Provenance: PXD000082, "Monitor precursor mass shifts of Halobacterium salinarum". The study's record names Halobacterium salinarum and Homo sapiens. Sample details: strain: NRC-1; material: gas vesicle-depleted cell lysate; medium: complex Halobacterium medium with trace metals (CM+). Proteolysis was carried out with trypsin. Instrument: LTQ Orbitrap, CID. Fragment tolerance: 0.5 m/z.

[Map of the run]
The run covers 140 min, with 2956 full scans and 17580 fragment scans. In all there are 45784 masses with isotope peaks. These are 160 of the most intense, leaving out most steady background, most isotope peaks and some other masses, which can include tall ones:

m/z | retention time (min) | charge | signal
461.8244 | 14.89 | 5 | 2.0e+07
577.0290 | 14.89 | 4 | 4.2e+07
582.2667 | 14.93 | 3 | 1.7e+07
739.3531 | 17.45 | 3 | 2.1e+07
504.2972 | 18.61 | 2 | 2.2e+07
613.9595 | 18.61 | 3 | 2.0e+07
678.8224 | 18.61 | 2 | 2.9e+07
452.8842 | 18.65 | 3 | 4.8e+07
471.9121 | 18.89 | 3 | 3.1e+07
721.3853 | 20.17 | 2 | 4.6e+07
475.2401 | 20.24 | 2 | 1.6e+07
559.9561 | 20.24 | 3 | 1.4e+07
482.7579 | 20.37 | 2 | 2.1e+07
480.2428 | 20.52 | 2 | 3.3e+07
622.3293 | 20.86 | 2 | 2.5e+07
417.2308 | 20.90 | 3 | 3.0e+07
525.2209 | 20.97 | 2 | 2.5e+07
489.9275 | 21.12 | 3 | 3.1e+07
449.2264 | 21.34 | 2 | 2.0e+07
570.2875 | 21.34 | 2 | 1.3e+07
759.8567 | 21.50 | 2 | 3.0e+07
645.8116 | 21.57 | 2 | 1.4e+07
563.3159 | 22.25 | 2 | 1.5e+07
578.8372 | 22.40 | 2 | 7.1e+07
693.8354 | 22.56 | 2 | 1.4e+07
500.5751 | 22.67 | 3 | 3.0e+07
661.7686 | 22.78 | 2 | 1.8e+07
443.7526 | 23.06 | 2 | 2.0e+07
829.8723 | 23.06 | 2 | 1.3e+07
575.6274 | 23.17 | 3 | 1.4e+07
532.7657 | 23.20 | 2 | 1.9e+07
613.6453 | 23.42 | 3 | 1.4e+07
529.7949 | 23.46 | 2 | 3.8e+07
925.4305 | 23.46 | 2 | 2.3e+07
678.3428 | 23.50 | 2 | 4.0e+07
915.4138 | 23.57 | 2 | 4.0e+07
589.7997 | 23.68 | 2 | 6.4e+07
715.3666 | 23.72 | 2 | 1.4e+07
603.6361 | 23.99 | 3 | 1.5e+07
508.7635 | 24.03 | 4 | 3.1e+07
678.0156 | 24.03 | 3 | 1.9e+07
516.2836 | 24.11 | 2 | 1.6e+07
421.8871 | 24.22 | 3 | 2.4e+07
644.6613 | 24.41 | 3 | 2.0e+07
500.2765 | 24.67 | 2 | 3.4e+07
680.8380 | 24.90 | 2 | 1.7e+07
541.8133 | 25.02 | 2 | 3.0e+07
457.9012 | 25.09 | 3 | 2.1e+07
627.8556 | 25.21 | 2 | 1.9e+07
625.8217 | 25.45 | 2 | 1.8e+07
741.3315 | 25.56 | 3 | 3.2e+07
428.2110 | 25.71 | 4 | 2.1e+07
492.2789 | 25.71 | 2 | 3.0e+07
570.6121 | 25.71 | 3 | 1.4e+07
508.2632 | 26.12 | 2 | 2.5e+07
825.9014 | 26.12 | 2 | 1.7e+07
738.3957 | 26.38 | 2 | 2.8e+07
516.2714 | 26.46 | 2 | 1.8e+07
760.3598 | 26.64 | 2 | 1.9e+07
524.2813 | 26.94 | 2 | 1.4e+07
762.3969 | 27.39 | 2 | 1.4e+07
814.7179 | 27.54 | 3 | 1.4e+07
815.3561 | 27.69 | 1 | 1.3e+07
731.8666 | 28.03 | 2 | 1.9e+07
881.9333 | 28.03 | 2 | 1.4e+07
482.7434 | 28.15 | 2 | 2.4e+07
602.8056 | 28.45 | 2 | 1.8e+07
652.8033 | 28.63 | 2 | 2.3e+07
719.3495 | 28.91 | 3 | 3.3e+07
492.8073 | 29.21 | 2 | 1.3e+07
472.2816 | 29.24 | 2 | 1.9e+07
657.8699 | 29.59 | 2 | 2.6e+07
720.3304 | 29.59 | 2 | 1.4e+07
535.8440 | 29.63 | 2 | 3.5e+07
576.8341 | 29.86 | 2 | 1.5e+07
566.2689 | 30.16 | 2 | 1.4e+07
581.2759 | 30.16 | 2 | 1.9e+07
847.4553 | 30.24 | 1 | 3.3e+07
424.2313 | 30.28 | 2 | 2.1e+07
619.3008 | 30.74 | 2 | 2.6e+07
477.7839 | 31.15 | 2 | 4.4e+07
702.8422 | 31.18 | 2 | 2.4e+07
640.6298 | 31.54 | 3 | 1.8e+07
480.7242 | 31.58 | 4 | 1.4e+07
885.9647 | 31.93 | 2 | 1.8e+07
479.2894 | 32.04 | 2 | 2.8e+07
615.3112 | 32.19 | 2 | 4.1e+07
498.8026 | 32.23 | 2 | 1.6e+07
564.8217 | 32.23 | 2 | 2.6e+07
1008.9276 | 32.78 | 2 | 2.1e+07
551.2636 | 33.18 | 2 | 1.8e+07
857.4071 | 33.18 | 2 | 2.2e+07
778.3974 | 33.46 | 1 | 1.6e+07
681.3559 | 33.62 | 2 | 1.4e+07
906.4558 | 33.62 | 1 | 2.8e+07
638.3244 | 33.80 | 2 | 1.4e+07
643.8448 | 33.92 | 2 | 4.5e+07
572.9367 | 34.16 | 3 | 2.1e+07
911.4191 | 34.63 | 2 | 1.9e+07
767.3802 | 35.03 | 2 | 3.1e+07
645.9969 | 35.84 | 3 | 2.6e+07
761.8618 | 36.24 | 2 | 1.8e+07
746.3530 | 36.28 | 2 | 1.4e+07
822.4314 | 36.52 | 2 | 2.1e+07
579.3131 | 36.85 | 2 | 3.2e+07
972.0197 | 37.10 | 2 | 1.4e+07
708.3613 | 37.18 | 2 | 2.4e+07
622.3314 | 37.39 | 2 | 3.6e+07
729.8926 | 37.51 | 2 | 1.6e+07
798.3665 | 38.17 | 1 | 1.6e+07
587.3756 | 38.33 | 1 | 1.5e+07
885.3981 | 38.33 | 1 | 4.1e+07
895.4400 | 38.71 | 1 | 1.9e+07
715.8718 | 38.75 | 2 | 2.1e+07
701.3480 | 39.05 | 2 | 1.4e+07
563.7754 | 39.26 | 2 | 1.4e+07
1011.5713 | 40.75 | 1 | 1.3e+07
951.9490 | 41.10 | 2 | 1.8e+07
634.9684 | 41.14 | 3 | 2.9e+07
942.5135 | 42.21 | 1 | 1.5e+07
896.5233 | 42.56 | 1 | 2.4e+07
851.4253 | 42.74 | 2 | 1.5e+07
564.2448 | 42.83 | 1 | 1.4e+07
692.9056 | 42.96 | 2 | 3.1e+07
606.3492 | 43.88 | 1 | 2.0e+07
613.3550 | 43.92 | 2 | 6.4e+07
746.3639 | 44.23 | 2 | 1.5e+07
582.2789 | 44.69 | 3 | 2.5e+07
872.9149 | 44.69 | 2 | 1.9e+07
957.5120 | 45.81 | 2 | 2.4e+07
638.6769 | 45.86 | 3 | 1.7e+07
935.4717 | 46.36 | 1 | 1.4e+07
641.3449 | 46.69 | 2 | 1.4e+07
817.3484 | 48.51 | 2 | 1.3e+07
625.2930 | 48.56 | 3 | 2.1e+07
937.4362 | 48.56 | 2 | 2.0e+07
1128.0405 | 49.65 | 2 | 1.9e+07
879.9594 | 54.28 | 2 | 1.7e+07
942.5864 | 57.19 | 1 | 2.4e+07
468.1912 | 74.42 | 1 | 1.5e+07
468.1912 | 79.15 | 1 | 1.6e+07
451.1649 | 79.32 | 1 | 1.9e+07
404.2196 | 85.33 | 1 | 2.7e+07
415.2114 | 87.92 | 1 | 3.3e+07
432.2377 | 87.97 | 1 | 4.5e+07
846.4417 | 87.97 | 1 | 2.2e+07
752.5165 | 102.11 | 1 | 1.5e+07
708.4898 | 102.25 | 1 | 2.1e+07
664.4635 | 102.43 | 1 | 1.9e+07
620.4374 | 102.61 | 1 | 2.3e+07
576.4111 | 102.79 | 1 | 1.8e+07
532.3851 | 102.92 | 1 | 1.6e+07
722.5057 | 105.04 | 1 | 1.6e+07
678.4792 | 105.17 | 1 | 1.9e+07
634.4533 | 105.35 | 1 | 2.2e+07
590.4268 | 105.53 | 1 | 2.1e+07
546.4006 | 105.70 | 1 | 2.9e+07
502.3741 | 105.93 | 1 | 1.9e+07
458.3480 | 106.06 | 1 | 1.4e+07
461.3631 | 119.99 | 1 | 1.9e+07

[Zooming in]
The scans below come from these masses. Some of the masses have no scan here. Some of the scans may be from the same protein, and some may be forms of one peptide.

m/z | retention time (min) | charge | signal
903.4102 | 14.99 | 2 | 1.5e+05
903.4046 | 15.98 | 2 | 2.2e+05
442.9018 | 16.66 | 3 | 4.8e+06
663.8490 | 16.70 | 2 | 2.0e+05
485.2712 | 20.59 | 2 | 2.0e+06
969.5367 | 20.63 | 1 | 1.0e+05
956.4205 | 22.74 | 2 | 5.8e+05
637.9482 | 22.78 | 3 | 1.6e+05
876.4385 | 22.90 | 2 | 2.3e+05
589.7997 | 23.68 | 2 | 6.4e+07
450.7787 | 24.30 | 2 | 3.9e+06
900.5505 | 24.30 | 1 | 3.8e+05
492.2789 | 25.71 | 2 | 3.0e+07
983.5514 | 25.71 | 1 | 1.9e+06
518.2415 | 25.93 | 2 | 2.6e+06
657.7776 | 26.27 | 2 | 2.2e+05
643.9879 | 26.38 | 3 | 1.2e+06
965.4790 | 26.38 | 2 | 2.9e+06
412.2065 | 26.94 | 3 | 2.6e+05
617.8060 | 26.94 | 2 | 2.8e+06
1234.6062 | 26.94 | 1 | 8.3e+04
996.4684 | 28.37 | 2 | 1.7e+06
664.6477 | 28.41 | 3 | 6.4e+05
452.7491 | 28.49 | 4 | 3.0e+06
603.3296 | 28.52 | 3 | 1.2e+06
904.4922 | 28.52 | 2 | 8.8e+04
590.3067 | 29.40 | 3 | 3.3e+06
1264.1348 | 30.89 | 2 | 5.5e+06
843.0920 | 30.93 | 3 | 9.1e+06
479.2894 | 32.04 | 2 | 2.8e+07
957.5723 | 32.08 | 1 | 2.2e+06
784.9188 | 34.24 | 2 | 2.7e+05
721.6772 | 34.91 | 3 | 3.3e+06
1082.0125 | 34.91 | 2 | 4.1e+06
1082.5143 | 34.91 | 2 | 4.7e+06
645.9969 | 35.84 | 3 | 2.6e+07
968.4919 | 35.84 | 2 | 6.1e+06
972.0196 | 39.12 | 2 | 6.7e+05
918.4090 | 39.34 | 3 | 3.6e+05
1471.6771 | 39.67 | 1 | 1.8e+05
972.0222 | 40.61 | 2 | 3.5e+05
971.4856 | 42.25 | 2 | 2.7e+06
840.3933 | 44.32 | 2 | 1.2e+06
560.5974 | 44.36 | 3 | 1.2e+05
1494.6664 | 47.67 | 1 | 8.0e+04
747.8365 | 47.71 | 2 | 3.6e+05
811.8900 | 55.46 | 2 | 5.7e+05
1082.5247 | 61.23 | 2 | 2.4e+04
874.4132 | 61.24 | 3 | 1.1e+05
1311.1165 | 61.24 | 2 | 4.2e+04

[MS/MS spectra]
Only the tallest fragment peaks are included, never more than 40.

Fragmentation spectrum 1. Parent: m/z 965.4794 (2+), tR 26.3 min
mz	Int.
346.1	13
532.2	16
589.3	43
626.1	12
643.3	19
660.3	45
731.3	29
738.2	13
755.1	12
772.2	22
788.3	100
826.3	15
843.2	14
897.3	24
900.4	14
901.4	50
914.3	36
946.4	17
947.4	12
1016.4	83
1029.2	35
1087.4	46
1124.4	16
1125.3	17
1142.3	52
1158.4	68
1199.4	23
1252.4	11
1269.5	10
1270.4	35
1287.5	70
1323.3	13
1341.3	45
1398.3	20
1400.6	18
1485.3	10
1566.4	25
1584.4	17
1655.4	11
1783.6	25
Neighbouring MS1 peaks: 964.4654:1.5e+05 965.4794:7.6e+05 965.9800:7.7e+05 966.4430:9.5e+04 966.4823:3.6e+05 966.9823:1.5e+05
Best hit: SNVNDIEAADLGAAGSVAQK (confidence 99%)
Source protein: Thermosome subunit alpha (thsA, Q9HN70)
Fragment annotation:
346.1,y3
532.2,y5
589.3,y6
626.1,b6-NH3
643.3,b6 or y7-NH3
660.3,y7
731.3,y8
755.1,b7-NH3
772.2,b7
788.3,y9
826.3,b8-NH3
843.2,b8
897.3,b9-NH3
901.4,y10
914.3,b9
1016.4,y11
1029.2,b10
1087.4,y12
1124.4,b11-H2O
1125.3,b11-NH3
1142.3,b11
1158.4,y13
1199.4,b12
1252.4,b13-H2O
1269.5,y14-H2O
1270.4,b13
1287.5,y14
1323.3,b14-H2O
1341.3,b14
1398.3,b15
1400.6,y15
1485.3,b16
1566.4,b17-H2O
1584.4,b17
1655.4,b18
1783.6,b19

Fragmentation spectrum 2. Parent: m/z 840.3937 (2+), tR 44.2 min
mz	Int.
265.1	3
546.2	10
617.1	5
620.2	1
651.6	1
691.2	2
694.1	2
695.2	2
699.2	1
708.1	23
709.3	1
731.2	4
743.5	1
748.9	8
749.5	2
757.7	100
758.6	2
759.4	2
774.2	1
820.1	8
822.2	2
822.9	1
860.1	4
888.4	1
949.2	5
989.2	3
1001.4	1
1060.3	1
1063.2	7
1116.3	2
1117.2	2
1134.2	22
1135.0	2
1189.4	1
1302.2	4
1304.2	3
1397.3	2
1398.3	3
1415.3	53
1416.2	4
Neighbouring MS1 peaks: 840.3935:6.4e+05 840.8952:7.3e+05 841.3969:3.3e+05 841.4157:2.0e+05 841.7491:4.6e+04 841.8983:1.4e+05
Best hit: EVFDEAEENAPAIVF (confidence 99%)
Source protein: AAA-type ATPase (CDC48 subfamily) (cdc48b, Q9HPU1)
Fragment annotation:
265.1,y2
546.2,y5
617.1,y6
691.2,b6
731.2,y7
820.1,b7
860.1,y8
949.2,b8
989.2,y9
1063.2,b9
1134.2,b10
1302.2,b12
1304.2,y12
1397.3,b13-H2O
1398.3,b13-NH3
1415.3,b13
1416.2,b13 iso1

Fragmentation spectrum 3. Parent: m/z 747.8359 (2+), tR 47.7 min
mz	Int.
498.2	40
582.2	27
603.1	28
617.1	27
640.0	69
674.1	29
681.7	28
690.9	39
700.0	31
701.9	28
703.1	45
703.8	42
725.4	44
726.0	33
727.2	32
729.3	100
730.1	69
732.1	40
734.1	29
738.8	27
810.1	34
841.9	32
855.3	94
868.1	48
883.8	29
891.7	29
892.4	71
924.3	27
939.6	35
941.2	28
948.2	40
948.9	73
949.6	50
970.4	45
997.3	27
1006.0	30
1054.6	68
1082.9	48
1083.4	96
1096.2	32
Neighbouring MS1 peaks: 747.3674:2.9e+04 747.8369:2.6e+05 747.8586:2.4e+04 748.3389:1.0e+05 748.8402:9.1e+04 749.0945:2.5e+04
Best hit: GMPLVEDIDLDDY (confidence 99%)
Source protein: AAA-type ATPase (CDC48 subfamily) (cdc48b, Q9HPU1)
Fragment annotation:
498.2,b5
640.0,y5
738.8,p-H2O++
855.3,b8
868.1,y7
970.4,b9
997.3,y8
1083.4,b10
1096.2,y9

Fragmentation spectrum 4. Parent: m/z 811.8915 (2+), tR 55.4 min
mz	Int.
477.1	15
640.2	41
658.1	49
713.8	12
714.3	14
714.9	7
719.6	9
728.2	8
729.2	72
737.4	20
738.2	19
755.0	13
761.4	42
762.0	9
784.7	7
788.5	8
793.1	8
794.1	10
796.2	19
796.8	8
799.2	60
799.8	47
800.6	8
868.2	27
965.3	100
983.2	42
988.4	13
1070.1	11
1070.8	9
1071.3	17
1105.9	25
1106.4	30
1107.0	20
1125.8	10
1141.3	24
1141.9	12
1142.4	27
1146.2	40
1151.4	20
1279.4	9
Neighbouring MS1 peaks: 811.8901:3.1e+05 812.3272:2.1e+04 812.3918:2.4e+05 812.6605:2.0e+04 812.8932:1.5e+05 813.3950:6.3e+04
Best hit: ETIQWPLDYPDVF (confidence 99%)
Source protein: AAA-type ATPase (CDC48 subfamily) (cdc48b, Q9HPU1)
Fragment annotation:
477.1,y4
640.2,y5
658.1,b5
755.0,y6 or b6
868.2,y7 or b7
965.3,y8
983.2,b8
1146.2,b9
1151.4,y9
1279.4,y10

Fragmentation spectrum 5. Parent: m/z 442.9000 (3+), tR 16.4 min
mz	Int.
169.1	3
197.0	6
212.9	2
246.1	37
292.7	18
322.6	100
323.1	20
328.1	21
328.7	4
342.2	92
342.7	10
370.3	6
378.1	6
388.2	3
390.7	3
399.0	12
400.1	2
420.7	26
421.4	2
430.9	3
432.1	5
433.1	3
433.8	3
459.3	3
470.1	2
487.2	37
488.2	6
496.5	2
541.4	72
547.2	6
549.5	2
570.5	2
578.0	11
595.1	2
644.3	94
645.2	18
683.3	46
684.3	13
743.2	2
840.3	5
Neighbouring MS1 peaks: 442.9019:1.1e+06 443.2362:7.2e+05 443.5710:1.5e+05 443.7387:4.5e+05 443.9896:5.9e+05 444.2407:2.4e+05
Best hit: HIHVPVPDADAR (confidence 99%)
Source protein: AAA-type ATPase (CDC48 subfamily) (cdc48b, Q9HPU1)
Fragment annotation:
246.1,y2
292.7,b5++
322.6,y6++
342.2,b6++
388.2,b3
390.7,b7++
420.7,y8++
432.1,y4
487.2,b4
488.2,b4 iso1
541.4,b10++
547.2,y5
595.1,y11++
644.3,y6
645.2,y6 iso1
683.3,b6
684.3,b6 iso1
743.2,y7
840.3,y8

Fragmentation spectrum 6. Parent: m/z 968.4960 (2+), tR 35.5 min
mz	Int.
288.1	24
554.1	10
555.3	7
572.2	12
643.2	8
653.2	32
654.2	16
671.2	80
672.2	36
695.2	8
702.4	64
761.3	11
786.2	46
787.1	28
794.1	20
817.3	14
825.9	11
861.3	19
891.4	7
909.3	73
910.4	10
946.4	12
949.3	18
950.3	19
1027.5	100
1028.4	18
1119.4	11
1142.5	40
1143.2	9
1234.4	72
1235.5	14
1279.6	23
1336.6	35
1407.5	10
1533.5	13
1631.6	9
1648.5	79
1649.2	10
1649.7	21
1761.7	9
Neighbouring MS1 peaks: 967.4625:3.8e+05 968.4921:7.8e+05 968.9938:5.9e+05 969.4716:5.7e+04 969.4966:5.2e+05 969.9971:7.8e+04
Best hit: TLAENAGHDPIDSLVDLR (confidence 99%)
Source protein: Thermosome subunit alpha (thsA, Q9HN70)
Fragment annotation:
288.1,y2
572.2,a6
695.2,y13-H2O++
702.4,y6
761.3,y14++
794.1,b8
817.3,y7
825.9,y15++
861.3,y16++
891.4,b9-H2O
909.3,b9
910.4,b9 iso1
1027.5,y9
1028.4,y9 iso1
1119.4,b11
1142.5,y10
1234.4,b12
1235.5,b12 iso1
1279.6,y11
1336.6,y12
1407.5,y13
1533.5,b15
1631.6,b16-NH3
1648.5,b16
1761.7,b17

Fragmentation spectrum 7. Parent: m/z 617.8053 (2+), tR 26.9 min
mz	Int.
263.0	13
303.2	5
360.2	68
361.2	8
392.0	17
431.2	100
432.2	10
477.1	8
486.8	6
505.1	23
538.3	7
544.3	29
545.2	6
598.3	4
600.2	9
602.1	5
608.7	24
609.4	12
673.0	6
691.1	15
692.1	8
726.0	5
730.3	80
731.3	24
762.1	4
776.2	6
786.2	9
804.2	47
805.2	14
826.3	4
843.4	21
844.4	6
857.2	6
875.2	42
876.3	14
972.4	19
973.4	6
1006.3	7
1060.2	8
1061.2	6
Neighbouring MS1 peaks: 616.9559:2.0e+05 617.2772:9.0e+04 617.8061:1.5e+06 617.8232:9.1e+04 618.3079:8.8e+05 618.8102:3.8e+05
Best hit: FDEIDAIAGQR (confidence 99%)
Source protein: AAA-type ATPase (CDC48 subfamily) (cdc48b, Q9HPU1)
Fragment annotation:
263.0,b2
303.2,y2
360.2,y3
361.2,y3 iso1
392.0,b3
431.2,y4
432.2,y4 iso1
477.1,a4
486.8,y9++
505.1,b4
544.3,y5
545.2,y5 iso1
598.3,y6-NH3
602.1,b5-H2O
608.7,p-H2O++
691.1,b6
692.1,b6 iso1
730.3,y7
731.3,y7 iso1
776.2,a7
786.2,b7-H2O
804.2,b7
805.2,b7 iso1
826.3,y8-NH3
843.4,y8
844.4,y8 iso1
857.2,b8-H2O
875.2,b8
876.3,b8 iso1
972.4,y9
973.4,y9 iso1

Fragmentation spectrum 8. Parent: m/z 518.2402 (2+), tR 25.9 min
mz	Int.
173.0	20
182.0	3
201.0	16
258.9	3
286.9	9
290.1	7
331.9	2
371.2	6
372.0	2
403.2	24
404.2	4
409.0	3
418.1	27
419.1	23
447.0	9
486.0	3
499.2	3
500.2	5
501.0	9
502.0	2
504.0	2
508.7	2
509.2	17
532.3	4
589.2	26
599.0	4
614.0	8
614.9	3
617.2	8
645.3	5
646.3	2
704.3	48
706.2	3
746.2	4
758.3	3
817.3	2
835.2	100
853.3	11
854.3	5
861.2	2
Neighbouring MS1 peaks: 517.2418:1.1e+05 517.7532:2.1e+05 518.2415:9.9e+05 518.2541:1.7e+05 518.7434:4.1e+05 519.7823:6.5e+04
Best hit: SLMDGLEDR (confidence 99%)
Source protein: AAA-type ATPase (CDC48 subfamily) (cdc48b, Q9HPU1)
Fragment annotation:
173.0,a2
201.0,b2
290.1,y2
409.0,y7-H2O++
418.1,y7++
419.1,y3
447.0,b4
486.0,b5-H2O
504.0,b5
509.2,p-H2O++
532.3,y4
589.2,y5
617.2,b6
704.3,y6
746.2,b7
817.3,y7-H2O
835.2,y7
861.2,b8

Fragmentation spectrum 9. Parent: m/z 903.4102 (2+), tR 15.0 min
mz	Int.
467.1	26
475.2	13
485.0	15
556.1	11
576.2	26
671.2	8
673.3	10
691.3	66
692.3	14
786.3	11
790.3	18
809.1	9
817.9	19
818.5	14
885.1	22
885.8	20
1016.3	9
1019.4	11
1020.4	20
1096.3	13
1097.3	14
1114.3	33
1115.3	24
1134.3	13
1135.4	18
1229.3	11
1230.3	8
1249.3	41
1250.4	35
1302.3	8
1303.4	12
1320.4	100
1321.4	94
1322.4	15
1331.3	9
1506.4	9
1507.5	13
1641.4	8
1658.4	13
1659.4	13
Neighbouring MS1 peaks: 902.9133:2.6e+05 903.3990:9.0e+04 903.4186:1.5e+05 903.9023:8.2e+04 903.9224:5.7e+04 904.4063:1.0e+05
Best hit: AVQSVADDNDVDTDNVK selected as M+1 (confidence 60%); alternatively AVQSVADDN(deam)DVDTDNVK (confidence 30%)
The extra dalton could be deamidation or an isotope peak.
Source protein: Thermosome subunit alpha (thsA, Q9HN70)
Fragment annotation for the leading candidate:
467.1,b5-H2O
475.2,y4
485.0,b5
556.1,b6
576.2,y5
671.2,b7
673.3,y6-H2O
691.3,y6
692.3,y6 iso1
786.3,b8
790.3,y7
817.9,y15++
1019.4,y9
1096.3,b11-H2O
1097.3,b11-NH3
1114.3,b11
1115.3,b11 iso1
1134.3,y10
1229.3,b12
1230.3,b12 iso1
1249.3,y11
1250.4,y11 iso1
1303.4,y12-NH3
1320.4,y12
1321.4,y12 iso1
1506.4,y14
1641.4,b16-NH3
1658.4,b16
1659.4,b16 iso1

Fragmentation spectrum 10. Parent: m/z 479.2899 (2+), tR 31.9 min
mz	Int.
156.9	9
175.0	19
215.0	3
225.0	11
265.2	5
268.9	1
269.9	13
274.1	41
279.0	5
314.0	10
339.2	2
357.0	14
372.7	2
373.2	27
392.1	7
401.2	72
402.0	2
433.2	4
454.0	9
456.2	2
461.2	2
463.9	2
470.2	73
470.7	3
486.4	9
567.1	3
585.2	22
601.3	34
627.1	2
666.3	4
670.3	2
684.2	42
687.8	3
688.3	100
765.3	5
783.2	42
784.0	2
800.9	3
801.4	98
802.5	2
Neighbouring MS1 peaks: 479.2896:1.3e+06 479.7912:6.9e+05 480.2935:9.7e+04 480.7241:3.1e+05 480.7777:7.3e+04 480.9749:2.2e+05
Best hit: GVLSDLVVR (confidence 99%)
Source protein: Thermosome subunit alpha (thsA, Q9HN70)
Fragment annotation:
156.9,b2
175.0,y1
269.9,b3
274.1,y2
339.2,b4-H2O
357.0,b4
373.2,y3
401.2,y7++
454.0,b5-H2O
470.2,p-H2O++
486.4,y4
567.1,b6-H2O
585.2,b6
601.3,y5
666.3,b7-H2O
670.3,y6-H2O
684.2,b7
688.3,y6
765.3,b8-H2O
783.2,b8
801.4,y7
802.5,y7 iso1

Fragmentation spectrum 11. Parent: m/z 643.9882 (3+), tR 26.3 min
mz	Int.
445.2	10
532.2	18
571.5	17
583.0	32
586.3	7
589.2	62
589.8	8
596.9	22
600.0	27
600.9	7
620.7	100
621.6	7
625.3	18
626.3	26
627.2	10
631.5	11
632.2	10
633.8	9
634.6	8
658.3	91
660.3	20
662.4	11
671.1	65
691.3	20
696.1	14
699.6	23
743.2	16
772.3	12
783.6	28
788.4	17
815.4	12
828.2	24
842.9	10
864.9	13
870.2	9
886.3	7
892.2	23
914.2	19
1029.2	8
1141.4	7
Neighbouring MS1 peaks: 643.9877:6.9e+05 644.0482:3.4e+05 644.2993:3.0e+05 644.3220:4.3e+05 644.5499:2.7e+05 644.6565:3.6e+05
Same neutral mass as scan 1, in a different charge state and at about the same time. Shared peaks include that scan's b7, b9, y5, y6, y7 and y9.
Best hit: SNVNDIEAADLGAAGSVAQK (confidence 99%)
Source protein: Thermosome subunit alpha (thsA, Q9HN70)
Fragment annotation:
445.2,y4
532.2,y5
589.2,y6
625.3,b6-H2O
660.3,y7
662.4,b14-H2O++
671.1,b14++
699.6,b15++
743.2,b16++
772.3,b7
788.4,y9
815.4,y17++
828.2,b18++
864.9,y18++
886.3,a9
892.2,b19++
914.2,b9
1141.4,y13-NH3

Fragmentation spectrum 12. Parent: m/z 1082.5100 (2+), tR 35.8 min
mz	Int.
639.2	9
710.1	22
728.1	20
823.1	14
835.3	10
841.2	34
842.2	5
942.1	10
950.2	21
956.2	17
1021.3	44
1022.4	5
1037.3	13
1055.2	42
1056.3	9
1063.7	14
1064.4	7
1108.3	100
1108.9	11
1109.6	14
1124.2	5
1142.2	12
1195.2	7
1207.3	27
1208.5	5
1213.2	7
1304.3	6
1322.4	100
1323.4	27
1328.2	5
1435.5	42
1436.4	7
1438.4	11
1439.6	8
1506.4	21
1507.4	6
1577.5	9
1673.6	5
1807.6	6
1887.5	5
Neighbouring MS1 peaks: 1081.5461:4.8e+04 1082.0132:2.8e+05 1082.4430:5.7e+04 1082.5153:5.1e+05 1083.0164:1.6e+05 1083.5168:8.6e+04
Best hit: ELLDDAAIDVSADDTETLEK selected as M+1 (confidence 99%)
Source protein: Thermosome subunit alpha (thsA, Q9HN70)
Fragment annotation:
639.2,b6-H2O
710.1,b7-H2O
728.1,b7
823.1,b8-H2O
835.3,y7
841.2,b8
842.2,b8 iso1
950.2,y8
956.2,b9
1021.3,y9
1022.4,y9 iso1
1037.3,b10-H2O
1055.2,b10
1056.3,b10 iso1
1108.3,y10
1124.2,b11-H2O
1142.2,b11
1195.2,b12-H2O
1207.3,y11
1213.2,b12
1304.3,y12-H2O
1322.4,y12
1323.4,y12 iso1
1328.2,b13
1435.5,y13
1436.4,y13 iso1
1506.4,y14
1507.4,y14 iso1
1577.5,y15
1673.6,b16
1807.6,y17
1887.5,b18

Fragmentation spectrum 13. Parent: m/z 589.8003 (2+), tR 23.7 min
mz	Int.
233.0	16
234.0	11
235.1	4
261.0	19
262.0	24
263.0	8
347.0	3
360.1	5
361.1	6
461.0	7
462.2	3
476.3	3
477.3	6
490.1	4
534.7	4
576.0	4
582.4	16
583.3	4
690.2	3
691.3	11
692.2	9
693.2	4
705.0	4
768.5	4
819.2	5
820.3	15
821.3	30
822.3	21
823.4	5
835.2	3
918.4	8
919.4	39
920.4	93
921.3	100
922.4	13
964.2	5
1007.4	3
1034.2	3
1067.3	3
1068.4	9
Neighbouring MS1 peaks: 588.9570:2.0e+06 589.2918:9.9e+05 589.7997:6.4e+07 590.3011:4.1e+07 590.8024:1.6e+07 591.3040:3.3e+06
Best hit: IFVEDVEEAK (confidence 70%); alternatively other (confidence 30%)
Source protein: Thermosome subunit alpha (thsA, Q9HN70), if the peptide is right
Fragment annotation:
233.0,a2
261.0,b2
347.0,y3
360.1,b3
476.3,y4
690.2,y6
819.2,y7
918.4,y8

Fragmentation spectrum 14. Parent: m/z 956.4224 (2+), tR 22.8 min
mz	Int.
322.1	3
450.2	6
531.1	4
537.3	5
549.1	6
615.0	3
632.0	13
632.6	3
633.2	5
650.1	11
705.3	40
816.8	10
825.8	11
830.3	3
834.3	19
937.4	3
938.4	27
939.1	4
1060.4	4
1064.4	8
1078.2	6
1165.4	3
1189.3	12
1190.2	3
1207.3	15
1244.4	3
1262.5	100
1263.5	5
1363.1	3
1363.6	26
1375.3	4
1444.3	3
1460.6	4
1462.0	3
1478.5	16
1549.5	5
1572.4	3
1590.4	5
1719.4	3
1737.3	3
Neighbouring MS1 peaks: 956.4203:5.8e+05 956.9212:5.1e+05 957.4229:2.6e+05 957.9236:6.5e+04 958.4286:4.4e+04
Best hit: FNTADTPTDDEPASGAFR (confidence 99%)
Source protein: AAA-type ATPase (CDC48 subfamily) (cdc48b, Q9HPU1)
Fragment annotation:
322.1,y2
450.2,y4
531.1,b5-H2O
537.3,y5
549.1,b5
632.0,b6-H2O or y12++
650.1,b6
705.3,y7
816.8,y16-H2O++
825.8,y16++
830.3,b8-H2O
834.3,y8
1060.4,b10-H2O
1064.4,y10
1078.2,b10
1165.4,y11
1189.3,b11-H2O
1207.3,b11
1244.4,y12-H2O
1262.5,y12
1263.5,y12 iso1
1363.6,y13
1375.3,b13
1444.3,b14-H2O
1460.6,y14-H2O
1478.5,y14
1549.5,y15
1572.4,b16-H2O
1590.4,b16

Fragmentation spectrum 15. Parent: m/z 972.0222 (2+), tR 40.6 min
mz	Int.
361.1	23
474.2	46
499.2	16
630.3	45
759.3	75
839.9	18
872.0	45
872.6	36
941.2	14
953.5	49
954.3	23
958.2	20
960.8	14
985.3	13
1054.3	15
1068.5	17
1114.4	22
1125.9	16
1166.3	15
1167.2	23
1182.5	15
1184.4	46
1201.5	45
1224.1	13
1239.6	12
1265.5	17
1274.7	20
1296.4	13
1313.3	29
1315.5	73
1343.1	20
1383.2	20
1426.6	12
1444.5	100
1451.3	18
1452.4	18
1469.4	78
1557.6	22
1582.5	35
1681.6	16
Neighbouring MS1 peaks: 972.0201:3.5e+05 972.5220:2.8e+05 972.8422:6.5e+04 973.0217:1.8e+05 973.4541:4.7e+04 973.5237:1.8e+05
Best hit: VTGGAIENSELIEGVIVDK (confidence 99%)
Source protein: Thermosome subunit alpha (thsA, Q9HN70)
Fragment annotation:
361.1,y3
474.2,y4
499.2,b6
630.3,y6
759.3,y7
872.0,y17++
872.6,y8
941.2,b10-NH3
958.2,b10
985.3,y9
1054.3,b11-NH3
1114.4,y10
1166.3,b12-H2O
1184.4,b12
1201.5,y11
1296.4,b13-NH3
1313.3,b13
1315.5,y12
1426.6,y13-H2O
1444.5,y13
1452.4,b15-NH3
1469.4,b15
1557.6,y14
1582.5,b16
1681.6,b17

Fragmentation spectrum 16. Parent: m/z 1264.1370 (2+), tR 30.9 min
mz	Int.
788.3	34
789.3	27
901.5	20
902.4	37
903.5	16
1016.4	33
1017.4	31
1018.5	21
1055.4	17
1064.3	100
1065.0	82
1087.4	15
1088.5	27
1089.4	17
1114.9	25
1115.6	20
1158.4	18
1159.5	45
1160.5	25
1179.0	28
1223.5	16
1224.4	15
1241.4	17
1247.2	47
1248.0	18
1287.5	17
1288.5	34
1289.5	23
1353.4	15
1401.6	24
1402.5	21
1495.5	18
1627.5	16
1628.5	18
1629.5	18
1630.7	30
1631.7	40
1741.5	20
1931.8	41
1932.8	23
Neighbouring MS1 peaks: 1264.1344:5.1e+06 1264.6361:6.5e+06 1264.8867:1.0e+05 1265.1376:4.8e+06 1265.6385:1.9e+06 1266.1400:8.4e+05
Compared with scan 1, the neutral mass is about 597.32 Da heavier. The peaks in common include scan 1's y9, y10, y11, y12, y13 and y14.
Best hit: ATGATPVSNVNDIEAADLGAAGSVAQK (confidence 90%)
Source protein: Thermosome subunit alpha (thsA, Q9HN70)
Fragment annotation:
788.3,y9
901.5,y10
1016.4,y11
1087.4,y12
1158.4,y13
1223.5,b13-NH3
1224.4,b13-NH3 iso1
1287.5,y14

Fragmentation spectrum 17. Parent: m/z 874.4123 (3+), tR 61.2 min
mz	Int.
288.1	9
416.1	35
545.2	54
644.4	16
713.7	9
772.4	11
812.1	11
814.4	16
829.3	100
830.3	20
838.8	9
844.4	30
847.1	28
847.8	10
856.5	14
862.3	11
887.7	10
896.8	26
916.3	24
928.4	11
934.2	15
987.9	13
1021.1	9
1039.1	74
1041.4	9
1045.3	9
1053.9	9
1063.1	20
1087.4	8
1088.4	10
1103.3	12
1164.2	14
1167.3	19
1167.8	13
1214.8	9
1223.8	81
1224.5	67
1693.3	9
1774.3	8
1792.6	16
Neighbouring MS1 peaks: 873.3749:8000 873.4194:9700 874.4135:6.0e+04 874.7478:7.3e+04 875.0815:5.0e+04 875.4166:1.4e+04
Best hit: SALDEMSSIETEVDDAVGQVEQLR (confidence 99%)
Source protein: Sensory rhodopsin I transducer (htr1, P0DMI3)
Fragment annotation:
288.1,y2
416.1,y3
545.2,y4
772.4,y6
812.1,b15++
829.3,y7
830.3,y7 iso1
844.4,y15++
847.1,b16++
887.7,b17-H2O++
896.8,b17++
916.3,b18-H2O++ or b9-H2O
928.4,y8
934.2,b9
987.9,y18++
1039.1,b20++
1045.3,b10-H2O
1053.9,y19++
1103.3,b21++
1164.2,b11
1167.3,b22++
1214.8,b23-H2O++
1223.8,b23++
1792.6,b17

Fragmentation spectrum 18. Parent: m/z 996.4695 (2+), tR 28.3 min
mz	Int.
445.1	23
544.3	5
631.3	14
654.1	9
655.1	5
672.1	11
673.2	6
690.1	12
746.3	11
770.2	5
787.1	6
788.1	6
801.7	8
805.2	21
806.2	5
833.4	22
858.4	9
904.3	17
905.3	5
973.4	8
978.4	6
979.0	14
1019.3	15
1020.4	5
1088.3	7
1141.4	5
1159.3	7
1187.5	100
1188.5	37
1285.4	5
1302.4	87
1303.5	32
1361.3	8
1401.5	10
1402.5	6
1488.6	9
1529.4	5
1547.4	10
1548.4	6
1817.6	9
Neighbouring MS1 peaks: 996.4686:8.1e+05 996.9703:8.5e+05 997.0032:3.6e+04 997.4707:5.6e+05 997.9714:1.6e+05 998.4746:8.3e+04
Best hit: EFINSVDPADASDSVGNVR (confidence 99%)
Source protein: AAA-type ATPase (CDC48 subfamily) (cdc48b, Q9HPU1)
Fragment annotation:
445.1,y4
544.3,y5
631.3,y6
672.1,b6-H2O
690.1,b6
746.3,y7
787.1,b7-H2O
788.1,b7-NH3
801.7,y16++
805.2,b7
806.2,b7 iso1
833.4,y8
858.4,y17++
904.3,y9
905.3,y9 iso1
973.4,b9
1019.3,y10
1020.4,y10 iso1
1088.3,b10
1141.4,b11-H2O
1159.3,b11
1187.5,y12
1188.5,y12 iso1
1285.4,y13-NH3
1302.4,y13
1303.5,y13 iso1
1361.3,b13
1401.5,y14
1402.5,y14 iso1
1488.6,y15
1529.4,b15-H2O
1547.4,b15
1548.4,b15 iso1
1817.6,b18

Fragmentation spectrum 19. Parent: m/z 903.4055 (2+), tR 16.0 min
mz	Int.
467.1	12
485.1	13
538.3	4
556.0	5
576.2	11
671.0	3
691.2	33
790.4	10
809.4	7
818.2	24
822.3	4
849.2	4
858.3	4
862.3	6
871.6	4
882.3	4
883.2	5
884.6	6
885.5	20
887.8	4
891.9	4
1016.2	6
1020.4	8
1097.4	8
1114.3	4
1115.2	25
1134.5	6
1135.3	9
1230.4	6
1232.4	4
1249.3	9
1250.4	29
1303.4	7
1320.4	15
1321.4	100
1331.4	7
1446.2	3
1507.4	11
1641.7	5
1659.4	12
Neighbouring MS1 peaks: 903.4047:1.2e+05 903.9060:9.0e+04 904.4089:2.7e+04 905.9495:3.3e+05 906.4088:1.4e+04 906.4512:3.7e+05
Best hit: AVQSVADDN(deam)DVDTDNVK (confidence 95%)
Source protein: Thermosome subunit alpha (thsA, Q9HN70)
Fragment annotation:
467.1,b5-H2O
485.1,b5
538.3,b6-H2O
556.0,b6
576.2,y5
671.0,b7
691.2,y6
790.4,y7
809.4,y15-H2O++
818.2,y15++
883.2,b9-H2O
1016.2,b10
1020.4,y9
1097.4,b11-H2O
1115.2,b11
1135.3,y10
1230.4,b12
1232.4,y11-H2O
1250.4,y11
1321.4,y12
1331.4,b13
1446.2,b14
1507.4,y14
1641.7,b16-H2O
1659.4,b16

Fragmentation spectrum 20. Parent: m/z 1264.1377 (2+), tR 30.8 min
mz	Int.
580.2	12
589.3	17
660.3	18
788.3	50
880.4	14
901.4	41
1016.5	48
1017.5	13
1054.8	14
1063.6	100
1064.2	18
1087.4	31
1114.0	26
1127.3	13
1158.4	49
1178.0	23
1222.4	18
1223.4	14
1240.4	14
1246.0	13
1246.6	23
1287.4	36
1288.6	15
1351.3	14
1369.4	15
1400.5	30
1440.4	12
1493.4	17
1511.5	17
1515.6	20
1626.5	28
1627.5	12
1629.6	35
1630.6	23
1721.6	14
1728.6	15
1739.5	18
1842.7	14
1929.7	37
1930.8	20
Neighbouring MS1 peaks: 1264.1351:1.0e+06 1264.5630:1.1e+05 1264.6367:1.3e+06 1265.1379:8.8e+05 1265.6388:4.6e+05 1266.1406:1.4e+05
The same precursor as scan 16 and at about the same time. Recurring here: scan 16's y9, y10, y11, y12, y13 and y14.
Best hit: ATGATPVSNVNDIEAADLGAAGSVAQK (confidence 99%)
Source protein: Thermosome subunit alpha (thsA, Q9HN70)
Fragment annotation:
580.2,b7-H2O or y13++
589.3,y6
660.3,y7
788.3,y9
880.4,b10-H2O
901.4,y10
1016.5,y11
1017.5,y11 iso1
1063.6,y22++
1087.4,y12
1114.0,y23++
1127.3,b12
1158.4,y13
1178.0,y25++
1222.4,b13-H2O
1240.4,b13
1287.4,y14
1288.6,y14 iso1
1351.3,b14-H2O
1369.4,b14
1400.5,y15
1440.4,b15
1493.4,b16-H2O
1511.5,b16
1515.6,y16
1626.5,b17
1627.5,b17 iso1
1629.6,y17
1630.6,y17 iso1
1721.6,b18-H2O
1728.6,y18
1739.5,b18
1842.7,y19
1929.7,y20
1930.8,y20 iso1

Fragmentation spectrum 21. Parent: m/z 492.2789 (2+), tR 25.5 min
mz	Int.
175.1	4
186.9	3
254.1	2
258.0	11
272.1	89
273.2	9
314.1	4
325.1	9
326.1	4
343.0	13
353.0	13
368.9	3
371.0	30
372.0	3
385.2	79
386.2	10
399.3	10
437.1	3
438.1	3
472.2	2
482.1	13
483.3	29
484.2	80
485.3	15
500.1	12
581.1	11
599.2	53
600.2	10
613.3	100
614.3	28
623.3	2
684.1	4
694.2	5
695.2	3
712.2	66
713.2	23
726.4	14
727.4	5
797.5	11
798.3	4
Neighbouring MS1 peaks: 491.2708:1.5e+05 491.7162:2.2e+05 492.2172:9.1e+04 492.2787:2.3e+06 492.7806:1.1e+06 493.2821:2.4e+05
Best hit: ADALEVIPR (confidence 99%)
Source protein: Thermosome subunit alpha (thsA, Q9HN70)
Fragment annotation:
175.1,y1
186.9,b2
254.1,y2-H2O
258.0,b3
272.1,y2
353.0,b4-H2O
371.0,b4
372.0,b4 iso1
385.2,y3
386.2,y3 iso1
399.3,y7++
472.2,a5
482.1,b5-H2O
483.3,p-H2O++
484.2,y4
485.3,y4 iso1
500.1,b5
581.1,b6-H2O
599.2,b6
600.2,b6 iso1
613.3,y5
614.3,y5 iso1
694.2,b7-H2O
695.2,b7-H2O iso1
712.2,b7
713.2,b7 iso1
726.4,y6
727.4,y6 iso1
797.5,y7
798.3,y7 iso1

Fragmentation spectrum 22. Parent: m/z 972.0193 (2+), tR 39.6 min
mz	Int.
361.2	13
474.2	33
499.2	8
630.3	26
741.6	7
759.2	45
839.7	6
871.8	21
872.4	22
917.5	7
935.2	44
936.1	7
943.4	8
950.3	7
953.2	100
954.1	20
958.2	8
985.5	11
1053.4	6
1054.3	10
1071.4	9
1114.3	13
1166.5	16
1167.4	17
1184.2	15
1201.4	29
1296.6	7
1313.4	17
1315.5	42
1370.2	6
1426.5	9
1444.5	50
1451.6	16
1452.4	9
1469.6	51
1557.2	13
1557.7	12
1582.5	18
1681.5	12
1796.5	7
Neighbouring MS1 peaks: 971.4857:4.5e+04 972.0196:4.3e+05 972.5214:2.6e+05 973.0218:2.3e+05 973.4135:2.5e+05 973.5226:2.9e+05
Same precursor as scan 15. Shared peaks include that scan's y8, y9, y10, y11, y12, y13, y14 and y17++.
Best hit: VTGGAIENSELIEGVIVDK (confidence 99%)
Source protein: Thermosome subunit alpha (thsA, Q9HN70)
Fragment annotation:
361.2,y3
474.2,y4
499.2,b6
630.3,y6
759.2,y7
871.8,y17++
872.4,y8
958.2,b10
985.5,y9
1053.4,b11-H2O
1054.3,b11-NH3
1071.4,b11
1114.3,y10
1166.5,b12-H2O
1167.4,b12-NH3
1184.2,b12
1201.4,y11
1296.6,b13-NH3
1313.4,b13
1315.5,y12
1370.2,b14
1426.5,y13-H2O
1444.5,y13
1451.6,b15-H2O
1452.4,b15-H2O iso1
1469.6,b15
1557.7,y14
1582.5,b16
1681.5,b17
1796.5,b18

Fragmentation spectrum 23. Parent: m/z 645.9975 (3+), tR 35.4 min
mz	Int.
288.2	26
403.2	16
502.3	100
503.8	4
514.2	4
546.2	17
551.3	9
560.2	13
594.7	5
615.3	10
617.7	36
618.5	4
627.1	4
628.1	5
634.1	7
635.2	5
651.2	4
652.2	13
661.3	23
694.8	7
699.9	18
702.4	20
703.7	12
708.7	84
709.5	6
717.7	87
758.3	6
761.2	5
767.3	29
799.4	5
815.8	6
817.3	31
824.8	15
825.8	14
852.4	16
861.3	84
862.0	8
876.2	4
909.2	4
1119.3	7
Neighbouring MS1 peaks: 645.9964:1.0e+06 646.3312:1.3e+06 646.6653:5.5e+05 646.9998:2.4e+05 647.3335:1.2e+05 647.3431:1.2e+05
The same neutral mass as scan 6, at another charge and at about the same time. Recurring here: that scan's y2, y6, y7, y14++ and y16++.
Best hit: TLAENAGHDPIDSLVDLR (confidence 99%)
Source protein: Thermosome subunit alpha (thsA, Q9HN70)
Fragment annotation:
288.2,y2
403.2,y3
502.3,y4
503.8,b10++
514.2,y9++
551.3,b11-H2O++ or y15+++
560.2,b11++
615.3,y5
617.7,b12++
652.2,b13-H2O++
661.3,b13++
702.4,y6
708.7,b14-H2O++
717.7,b14++
758.3,b15-H2O++
761.2,y14++
767.3,b15++
799.4,y7-H2O
815.8,b16-H2O++
817.3,y7
824.8,b16++
852.4,y16-H2O++
861.3,y16++

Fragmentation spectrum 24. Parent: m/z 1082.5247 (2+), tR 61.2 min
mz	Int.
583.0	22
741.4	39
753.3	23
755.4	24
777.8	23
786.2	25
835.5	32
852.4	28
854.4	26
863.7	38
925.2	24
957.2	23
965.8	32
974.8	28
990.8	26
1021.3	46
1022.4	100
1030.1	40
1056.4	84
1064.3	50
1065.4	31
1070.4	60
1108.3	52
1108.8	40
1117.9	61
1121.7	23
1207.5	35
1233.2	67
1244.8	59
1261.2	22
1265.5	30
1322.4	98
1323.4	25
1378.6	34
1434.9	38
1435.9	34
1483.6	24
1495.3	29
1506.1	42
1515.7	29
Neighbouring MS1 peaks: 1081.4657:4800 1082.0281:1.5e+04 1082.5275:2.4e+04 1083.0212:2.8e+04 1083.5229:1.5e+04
Best hit: ELLDDAAIDVSADDTETLEK selected as M+1 (confidence 80%); alternatively other (confidence 20%)
Source protein: Thermosome subunit alpha (thsA, Q9HN70), if the peptide is right
Fragment annotation:
835.5,y7
1021.3,y9
1108.3,y10
1207.5,y11
1322.4,y12
1323.4,y12 iso1

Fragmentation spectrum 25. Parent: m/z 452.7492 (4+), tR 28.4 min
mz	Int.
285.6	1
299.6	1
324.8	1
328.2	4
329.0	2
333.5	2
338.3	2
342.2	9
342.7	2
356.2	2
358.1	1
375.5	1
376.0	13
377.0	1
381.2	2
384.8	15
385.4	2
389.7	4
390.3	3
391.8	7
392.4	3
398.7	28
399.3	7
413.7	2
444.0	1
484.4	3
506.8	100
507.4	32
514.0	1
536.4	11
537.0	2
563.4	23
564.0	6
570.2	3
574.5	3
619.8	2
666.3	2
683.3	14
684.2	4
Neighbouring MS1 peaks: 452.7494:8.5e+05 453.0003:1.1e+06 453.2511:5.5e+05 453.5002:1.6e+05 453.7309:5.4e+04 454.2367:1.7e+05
Best hit: SNRPDLIDDALLRPGR (confidence 99%)
Source protein: AAA-type ATPase (CDC48 subfamily) (cdc48b, Q9HPU1)
Fragment annotation:
342.2,b6++
376.0,y10+++
391.8,y7++
398.7,b7++
506.8,y9++
536.4,y14+++
563.4,y10++
570.2,b5
666.3,b6-NH3
683.3,b6
684.2,b6 iso1

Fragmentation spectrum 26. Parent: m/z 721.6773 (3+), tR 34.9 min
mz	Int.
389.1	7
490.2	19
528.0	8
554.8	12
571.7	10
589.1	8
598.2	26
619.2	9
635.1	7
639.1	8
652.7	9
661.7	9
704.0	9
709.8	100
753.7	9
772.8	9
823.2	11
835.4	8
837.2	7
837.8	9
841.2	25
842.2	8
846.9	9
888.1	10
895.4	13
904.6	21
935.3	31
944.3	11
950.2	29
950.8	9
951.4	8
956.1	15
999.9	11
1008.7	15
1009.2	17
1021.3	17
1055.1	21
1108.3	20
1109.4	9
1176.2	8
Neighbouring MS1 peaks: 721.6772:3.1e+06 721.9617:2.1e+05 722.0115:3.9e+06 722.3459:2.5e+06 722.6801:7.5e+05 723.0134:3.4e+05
Best hit: ELLDDAAIDVSADDTETLEK (confidence 99%)
Source protein: Thermosome subunit alpha (thsA, Q9HN70)
Fragment annotation:
389.1,y3
490.2,y4
528.0,b10++
554.8,y10++
571.7,b11++
598.2,b12-H2O++
619.2,y5
639.1,b6-H2O
661.7,y12++
709.8,y13-NH3++ or y13-H2O++
753.7,y14++
772.8,b15++
823.2,b8-H2O
835.4,y7
837.2,b16++
841.2,b8
842.2,b8 iso1
846.9,y16++
888.1,b17++
895.4,y17-H2O++
904.6,y17++
935.3,b18-H2O++
944.3,b18++
950.2,y8
956.1,b9
999.9,b19-H2O++
1021.3,y9
1108.3,y10
1109.4,y10 iso1

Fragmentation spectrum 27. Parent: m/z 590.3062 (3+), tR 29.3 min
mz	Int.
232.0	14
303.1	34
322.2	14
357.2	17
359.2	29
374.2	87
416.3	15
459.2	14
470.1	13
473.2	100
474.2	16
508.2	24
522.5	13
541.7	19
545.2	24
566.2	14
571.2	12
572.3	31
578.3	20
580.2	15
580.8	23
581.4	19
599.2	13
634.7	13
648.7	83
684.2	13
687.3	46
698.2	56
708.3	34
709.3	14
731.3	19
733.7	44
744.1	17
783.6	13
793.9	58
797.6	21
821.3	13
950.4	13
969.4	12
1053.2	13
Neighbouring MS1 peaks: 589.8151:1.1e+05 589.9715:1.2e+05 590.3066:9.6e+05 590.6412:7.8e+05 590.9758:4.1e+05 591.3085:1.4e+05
Best hit: DKPLADDVDLDVVAQR (confidence 99%)
Source protein: AAA-type ATPase (CDC48 subfamily) (cdc48b, Q9HPU1)
Fragment annotation:
303.1,y2
357.2,y3-NH3
374.2,y3
473.2,y4
474.2,y4 iso1
508.2,y9++ or b5-NH3
541.7,b10++
572.3,y5
599.2,b11++
648.7,b12++
687.3,y6
698.2,b13++
733.7,b14++
969.4,b9

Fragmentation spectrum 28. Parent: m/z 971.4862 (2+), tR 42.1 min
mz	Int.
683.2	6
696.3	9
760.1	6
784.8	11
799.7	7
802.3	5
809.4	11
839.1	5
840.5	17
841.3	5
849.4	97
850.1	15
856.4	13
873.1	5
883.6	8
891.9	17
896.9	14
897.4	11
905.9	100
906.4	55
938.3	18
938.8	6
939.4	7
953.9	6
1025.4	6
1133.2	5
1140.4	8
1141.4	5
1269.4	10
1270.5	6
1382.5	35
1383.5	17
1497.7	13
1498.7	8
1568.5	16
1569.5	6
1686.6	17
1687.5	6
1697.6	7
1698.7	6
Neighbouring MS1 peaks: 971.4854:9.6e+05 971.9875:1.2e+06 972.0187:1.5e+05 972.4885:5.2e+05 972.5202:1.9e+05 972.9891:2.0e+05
Best hit: VRPDIDLESDEIDAELL (confidence 99%)
Source protein: AAA-type ATPase (CDC48 subfamily) (cdc48b, Q9HPU1)
Fragment annotation:
696.3,b6
784.8,b14++
802.3,y7
809.4,b7
849.4,b15++
905.9,b16++
938.3,b8
1025.4,b9
1133.2,y10
1140.4,b10
1141.4,b10 iso1
1269.4,b11
1270.5,b11 iso1
1382.5,b12
1383.5,b12 iso1
1497.7,b13
1498.7,b13 iso1
1568.5,b14
1569.5,b14 iso1
1686.6,y15
1687.5,y15 iso1
1697.6,b15
1698.7,b15 iso1

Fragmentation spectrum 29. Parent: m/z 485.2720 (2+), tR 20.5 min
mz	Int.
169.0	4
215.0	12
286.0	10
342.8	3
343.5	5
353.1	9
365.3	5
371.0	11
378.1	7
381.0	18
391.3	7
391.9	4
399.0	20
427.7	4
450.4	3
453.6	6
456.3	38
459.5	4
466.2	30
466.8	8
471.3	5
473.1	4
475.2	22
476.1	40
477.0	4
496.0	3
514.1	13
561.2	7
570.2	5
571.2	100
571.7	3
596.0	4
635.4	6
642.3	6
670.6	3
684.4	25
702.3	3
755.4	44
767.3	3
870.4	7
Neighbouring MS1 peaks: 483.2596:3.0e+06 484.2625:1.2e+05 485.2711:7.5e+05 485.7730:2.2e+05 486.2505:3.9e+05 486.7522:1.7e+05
Best hit: VDAIDPALR (confidence 99%)
Source protein: AAA-type ATPase (CDC48 subfamily) (cdc48b, Q9HPU1)
Fragment annotation:
215.0,b2
286.0,b3
342.8,y6++
371.0,a4
378.1,y7++
381.0,b4-H2O
399.0,b4
456.3,y4
476.1,p-H2O++
496.0,b5-H2O
514.1,b5
571.2,y5
684.4,y6
755.4,y7
767.3,a8
870.4,y8

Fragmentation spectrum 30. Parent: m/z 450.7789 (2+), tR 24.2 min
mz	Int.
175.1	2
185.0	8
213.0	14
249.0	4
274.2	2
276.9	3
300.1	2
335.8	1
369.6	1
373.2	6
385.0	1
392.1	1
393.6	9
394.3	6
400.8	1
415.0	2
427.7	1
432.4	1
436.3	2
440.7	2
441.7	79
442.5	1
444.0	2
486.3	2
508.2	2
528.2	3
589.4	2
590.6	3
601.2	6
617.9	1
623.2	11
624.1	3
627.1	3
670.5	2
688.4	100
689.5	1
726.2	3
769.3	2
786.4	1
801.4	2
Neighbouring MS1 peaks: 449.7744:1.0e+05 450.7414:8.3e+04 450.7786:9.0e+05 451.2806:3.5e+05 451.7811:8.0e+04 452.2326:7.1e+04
Compared with scan 10, the neutral mass is about 57.02 Da lighter. The peaks in common include that scan's y2, y3, y4, y5, y6 and y7. Shifted by that mass: that scan's b3 to 213.0 (b2 here), b4 to 300.1 (b3 here), b6 to 528.2 (b5 here), b7 to 627.1 (b6 here), b8 to 726.2 (b7 here).
Best hit: VLSDLVVR (confidence 99%)
Source protein: Thermosome subunit alpha (thsA, Q9HN70)
Fragment annotation:
185.0,a2
213.0,b2
274.2,y2
300.1,b3
373.2,y3
415.0,b4
441.7,p-H2O++
486.3,y4
528.2,b5
601.2,y5
627.1,b6
688.4,y6
689.5,y6 iso1
726.2,b7
801.4,y7

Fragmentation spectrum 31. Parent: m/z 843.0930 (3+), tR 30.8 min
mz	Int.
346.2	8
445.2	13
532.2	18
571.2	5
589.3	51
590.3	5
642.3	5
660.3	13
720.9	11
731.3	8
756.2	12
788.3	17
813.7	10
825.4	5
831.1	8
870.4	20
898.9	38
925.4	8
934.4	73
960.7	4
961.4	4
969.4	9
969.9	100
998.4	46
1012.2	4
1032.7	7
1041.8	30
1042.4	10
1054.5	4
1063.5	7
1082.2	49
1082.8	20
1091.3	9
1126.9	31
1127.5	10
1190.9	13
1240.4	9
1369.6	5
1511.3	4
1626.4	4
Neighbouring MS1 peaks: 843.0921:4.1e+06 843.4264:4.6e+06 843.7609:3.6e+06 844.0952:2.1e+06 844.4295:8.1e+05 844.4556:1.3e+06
Same neutral mass as scan 20, in a different charge state and at about the same time. Shared peaks include that scan's b12, b14, y6, y7, y9 and y22++.
Best hit: ATGATPVSNVNDIEAADLGAAGSVAQK (confidence 99%)
Source protein: Thermosome subunit alpha (thsA, Q9HN70)
Fragment annotation:
346.2,y3
445.2,y4
532.2,y5
589.3,y6
590.3,y6 iso1
642.3,y7-H2O
660.3,y7
720.9,b15++
731.3,y8
756.2,b16++
788.3,y9
813.7,b17++
870.4,b18++ or a10
898.9,b19++
925.4,b20-H2O++
934.4,b20++
969.9,b21++
998.4,b22++
1041.8,b23++
1054.5,y22-H2O++
1063.5,y22++
1091.3,b24++
1126.9,b25++
1127.5,b12
1190.9,b26++
1369.6,b14

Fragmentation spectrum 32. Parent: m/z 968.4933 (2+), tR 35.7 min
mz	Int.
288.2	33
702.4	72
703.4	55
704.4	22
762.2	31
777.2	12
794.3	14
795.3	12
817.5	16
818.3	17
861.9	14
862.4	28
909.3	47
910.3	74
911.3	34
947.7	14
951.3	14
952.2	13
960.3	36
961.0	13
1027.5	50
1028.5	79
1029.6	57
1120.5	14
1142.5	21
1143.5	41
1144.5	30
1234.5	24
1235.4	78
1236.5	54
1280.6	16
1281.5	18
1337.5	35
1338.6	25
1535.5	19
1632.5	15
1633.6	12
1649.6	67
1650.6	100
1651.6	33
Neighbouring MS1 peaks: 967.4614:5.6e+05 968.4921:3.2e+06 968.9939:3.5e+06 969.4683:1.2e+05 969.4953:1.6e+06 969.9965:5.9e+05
Same neutral mass as scan 23, in a different charge state and at about the same time. The peaks in common include that scan's y2, y6 and y7.
Best hit: TLAENAGHDPIDSLVDLR (confidence 90%)
Source protein: Thermosome subunit alpha (thsA, Q9HN70)
Fragment annotation:
288.2,y2
702.4,y6
777.2,b8-NH3
794.3,b8
817.5,y7
861.9,y16++
909.3,b9
960.3,p-NH3++
1027.5,y9
1142.5,y10
1234.5,b12
1650.6,y15
1651.6,y15 iso1

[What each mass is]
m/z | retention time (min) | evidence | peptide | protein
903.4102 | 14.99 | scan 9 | AVQSVADDNDVDTDNVK selected as M+1 (uncertain) | thsA
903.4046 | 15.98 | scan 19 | AVQSVADDN(deam)DVDTDNVK | thsA
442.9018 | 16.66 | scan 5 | HIHVPVPDADAR | cdc48b
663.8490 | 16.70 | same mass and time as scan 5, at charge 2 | HIHVPVPDADAR | cdc48b
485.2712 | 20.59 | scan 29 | VDAIDPALR | cdc48b
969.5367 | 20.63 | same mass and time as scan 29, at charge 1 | VDAIDPALR | cdc48b
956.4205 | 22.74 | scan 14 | FNTADTPTDDEPASGAFR | cdc48b
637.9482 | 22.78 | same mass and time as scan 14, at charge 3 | FNTADTPTDDEPASGAFR | cdc48b
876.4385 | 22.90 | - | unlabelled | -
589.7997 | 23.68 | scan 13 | IFVEDVEEAK (uncertain) | thsA, if the peptide is right
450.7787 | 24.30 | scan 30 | VLSDLVVR | thsA
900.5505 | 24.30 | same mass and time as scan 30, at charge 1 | VLSDLVVR | thsA
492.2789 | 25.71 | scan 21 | ADALEVIPR | thsA
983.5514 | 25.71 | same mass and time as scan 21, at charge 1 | ADALEVIPR | thsA
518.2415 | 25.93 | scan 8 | SLMDGLEDR | cdc48b
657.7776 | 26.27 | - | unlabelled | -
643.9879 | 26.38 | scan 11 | SNVNDIEAADLGAAGSVAQK | thsA
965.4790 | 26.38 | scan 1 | SNVNDIEAADLGAAGSVAQK | thsA
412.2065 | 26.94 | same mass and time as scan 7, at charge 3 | FDEIDAIAGQR | cdc48b
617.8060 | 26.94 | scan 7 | FDEIDAIAGQR | cdc48b
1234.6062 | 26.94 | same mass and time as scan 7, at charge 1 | FDEIDAIAGQR | cdc48b
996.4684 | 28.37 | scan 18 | EFINSVDPADASDSVGNVR | cdc48b
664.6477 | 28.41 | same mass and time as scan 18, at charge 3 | EFINSVDPADASDSVGNVR | cdc48b
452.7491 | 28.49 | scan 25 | SNRPDLIDDALLRPGR | cdc48b
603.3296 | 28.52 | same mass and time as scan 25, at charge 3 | SNRPDLIDDALLRPGR | cdc48b
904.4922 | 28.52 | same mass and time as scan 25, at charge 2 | SNRPDLIDDALLRPGR | cdc48b
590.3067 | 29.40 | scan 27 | DKPLADDVDLDVVAQR | cdc48b
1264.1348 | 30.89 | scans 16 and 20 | ATGATPVSNVNDIEAADLGAAGSVAQK | thsA
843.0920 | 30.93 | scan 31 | ATGATPVSNVNDIEAADLGAAGSVAQK | thsA
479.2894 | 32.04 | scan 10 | GVLSDLVVR | thsA
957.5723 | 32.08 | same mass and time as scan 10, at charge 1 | GVLSDLVVR | thsA
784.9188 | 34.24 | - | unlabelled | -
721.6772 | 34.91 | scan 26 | ELLDDAAIDVSADDTETLEK | thsA
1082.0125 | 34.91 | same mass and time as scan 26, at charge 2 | ELLDDAAIDVSADDTETLEK | thsA
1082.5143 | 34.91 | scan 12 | ELLDDAAIDVSADDTETLEK selected as M+1 | thsA
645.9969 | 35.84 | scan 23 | TLAENAGHDPIDSLVDLR | thsA
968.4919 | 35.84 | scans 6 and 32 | TLAENAGHDPIDSLVDLR | thsA
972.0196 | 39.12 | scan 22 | VTGGAIENSELIEGVIVDK | thsA
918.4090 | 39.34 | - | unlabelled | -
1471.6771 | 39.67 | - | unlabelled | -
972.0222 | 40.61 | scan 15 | VTGGAIENSELIEGVIVDK | thsA
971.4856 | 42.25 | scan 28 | VRPDIDLESDEIDAELL | cdc48b
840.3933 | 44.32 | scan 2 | EVFDEAEENAPAIVF | cdc48b
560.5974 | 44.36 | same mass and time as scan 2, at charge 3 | EVFDEAEENAPAIVF | cdc48b
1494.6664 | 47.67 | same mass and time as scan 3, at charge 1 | GMPLVEDIDLDDY | cdc48b
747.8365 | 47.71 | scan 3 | GMPLVEDIDLDDY | cdc48b
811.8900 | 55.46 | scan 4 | ETIQWPLDYPDVF | cdc48b
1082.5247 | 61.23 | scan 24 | ELLDDAAIDVSADDTETLEK selected as M+1 (uncertain) | thsA, if the peptide is right
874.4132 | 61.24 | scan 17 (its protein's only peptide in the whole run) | SALDEMSSIETEVDDAVGQVEQLR | htr1 (rests on one peptide)
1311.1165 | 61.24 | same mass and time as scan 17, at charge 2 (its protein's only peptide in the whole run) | SALDEMSSIETEVDDAVGQVEQLR | htr1 (rests on one peptide)

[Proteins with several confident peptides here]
- Scans 1, 6, 9, 10, 11, 12, 15, 16, 19, 20, 21, 22, 23, 26, 30, 31 and 32: 9 peptides of Thermosome subunit alpha (thsA, Q9HN70). These scans cover residues 138-157, 173-198, 202-220, 324-350 and 438-464 of its 562 residues. Scans 13 and 24 may belong here too.
- Scans 2, 3, 4, 5, 7, 8, 14, 18, 25, 27, 28 and 29: 12 peptides of AAA-type ATPase (CDC48 subfamily) (cdc48b, Q9HPU1). These scans cover residues 280-294, 322-330, 342-350, 379-391, 418-434, 483-495, 568-578, 614-629, 633-644, 654-669, 692-710 and 742-759 of its 759 residues.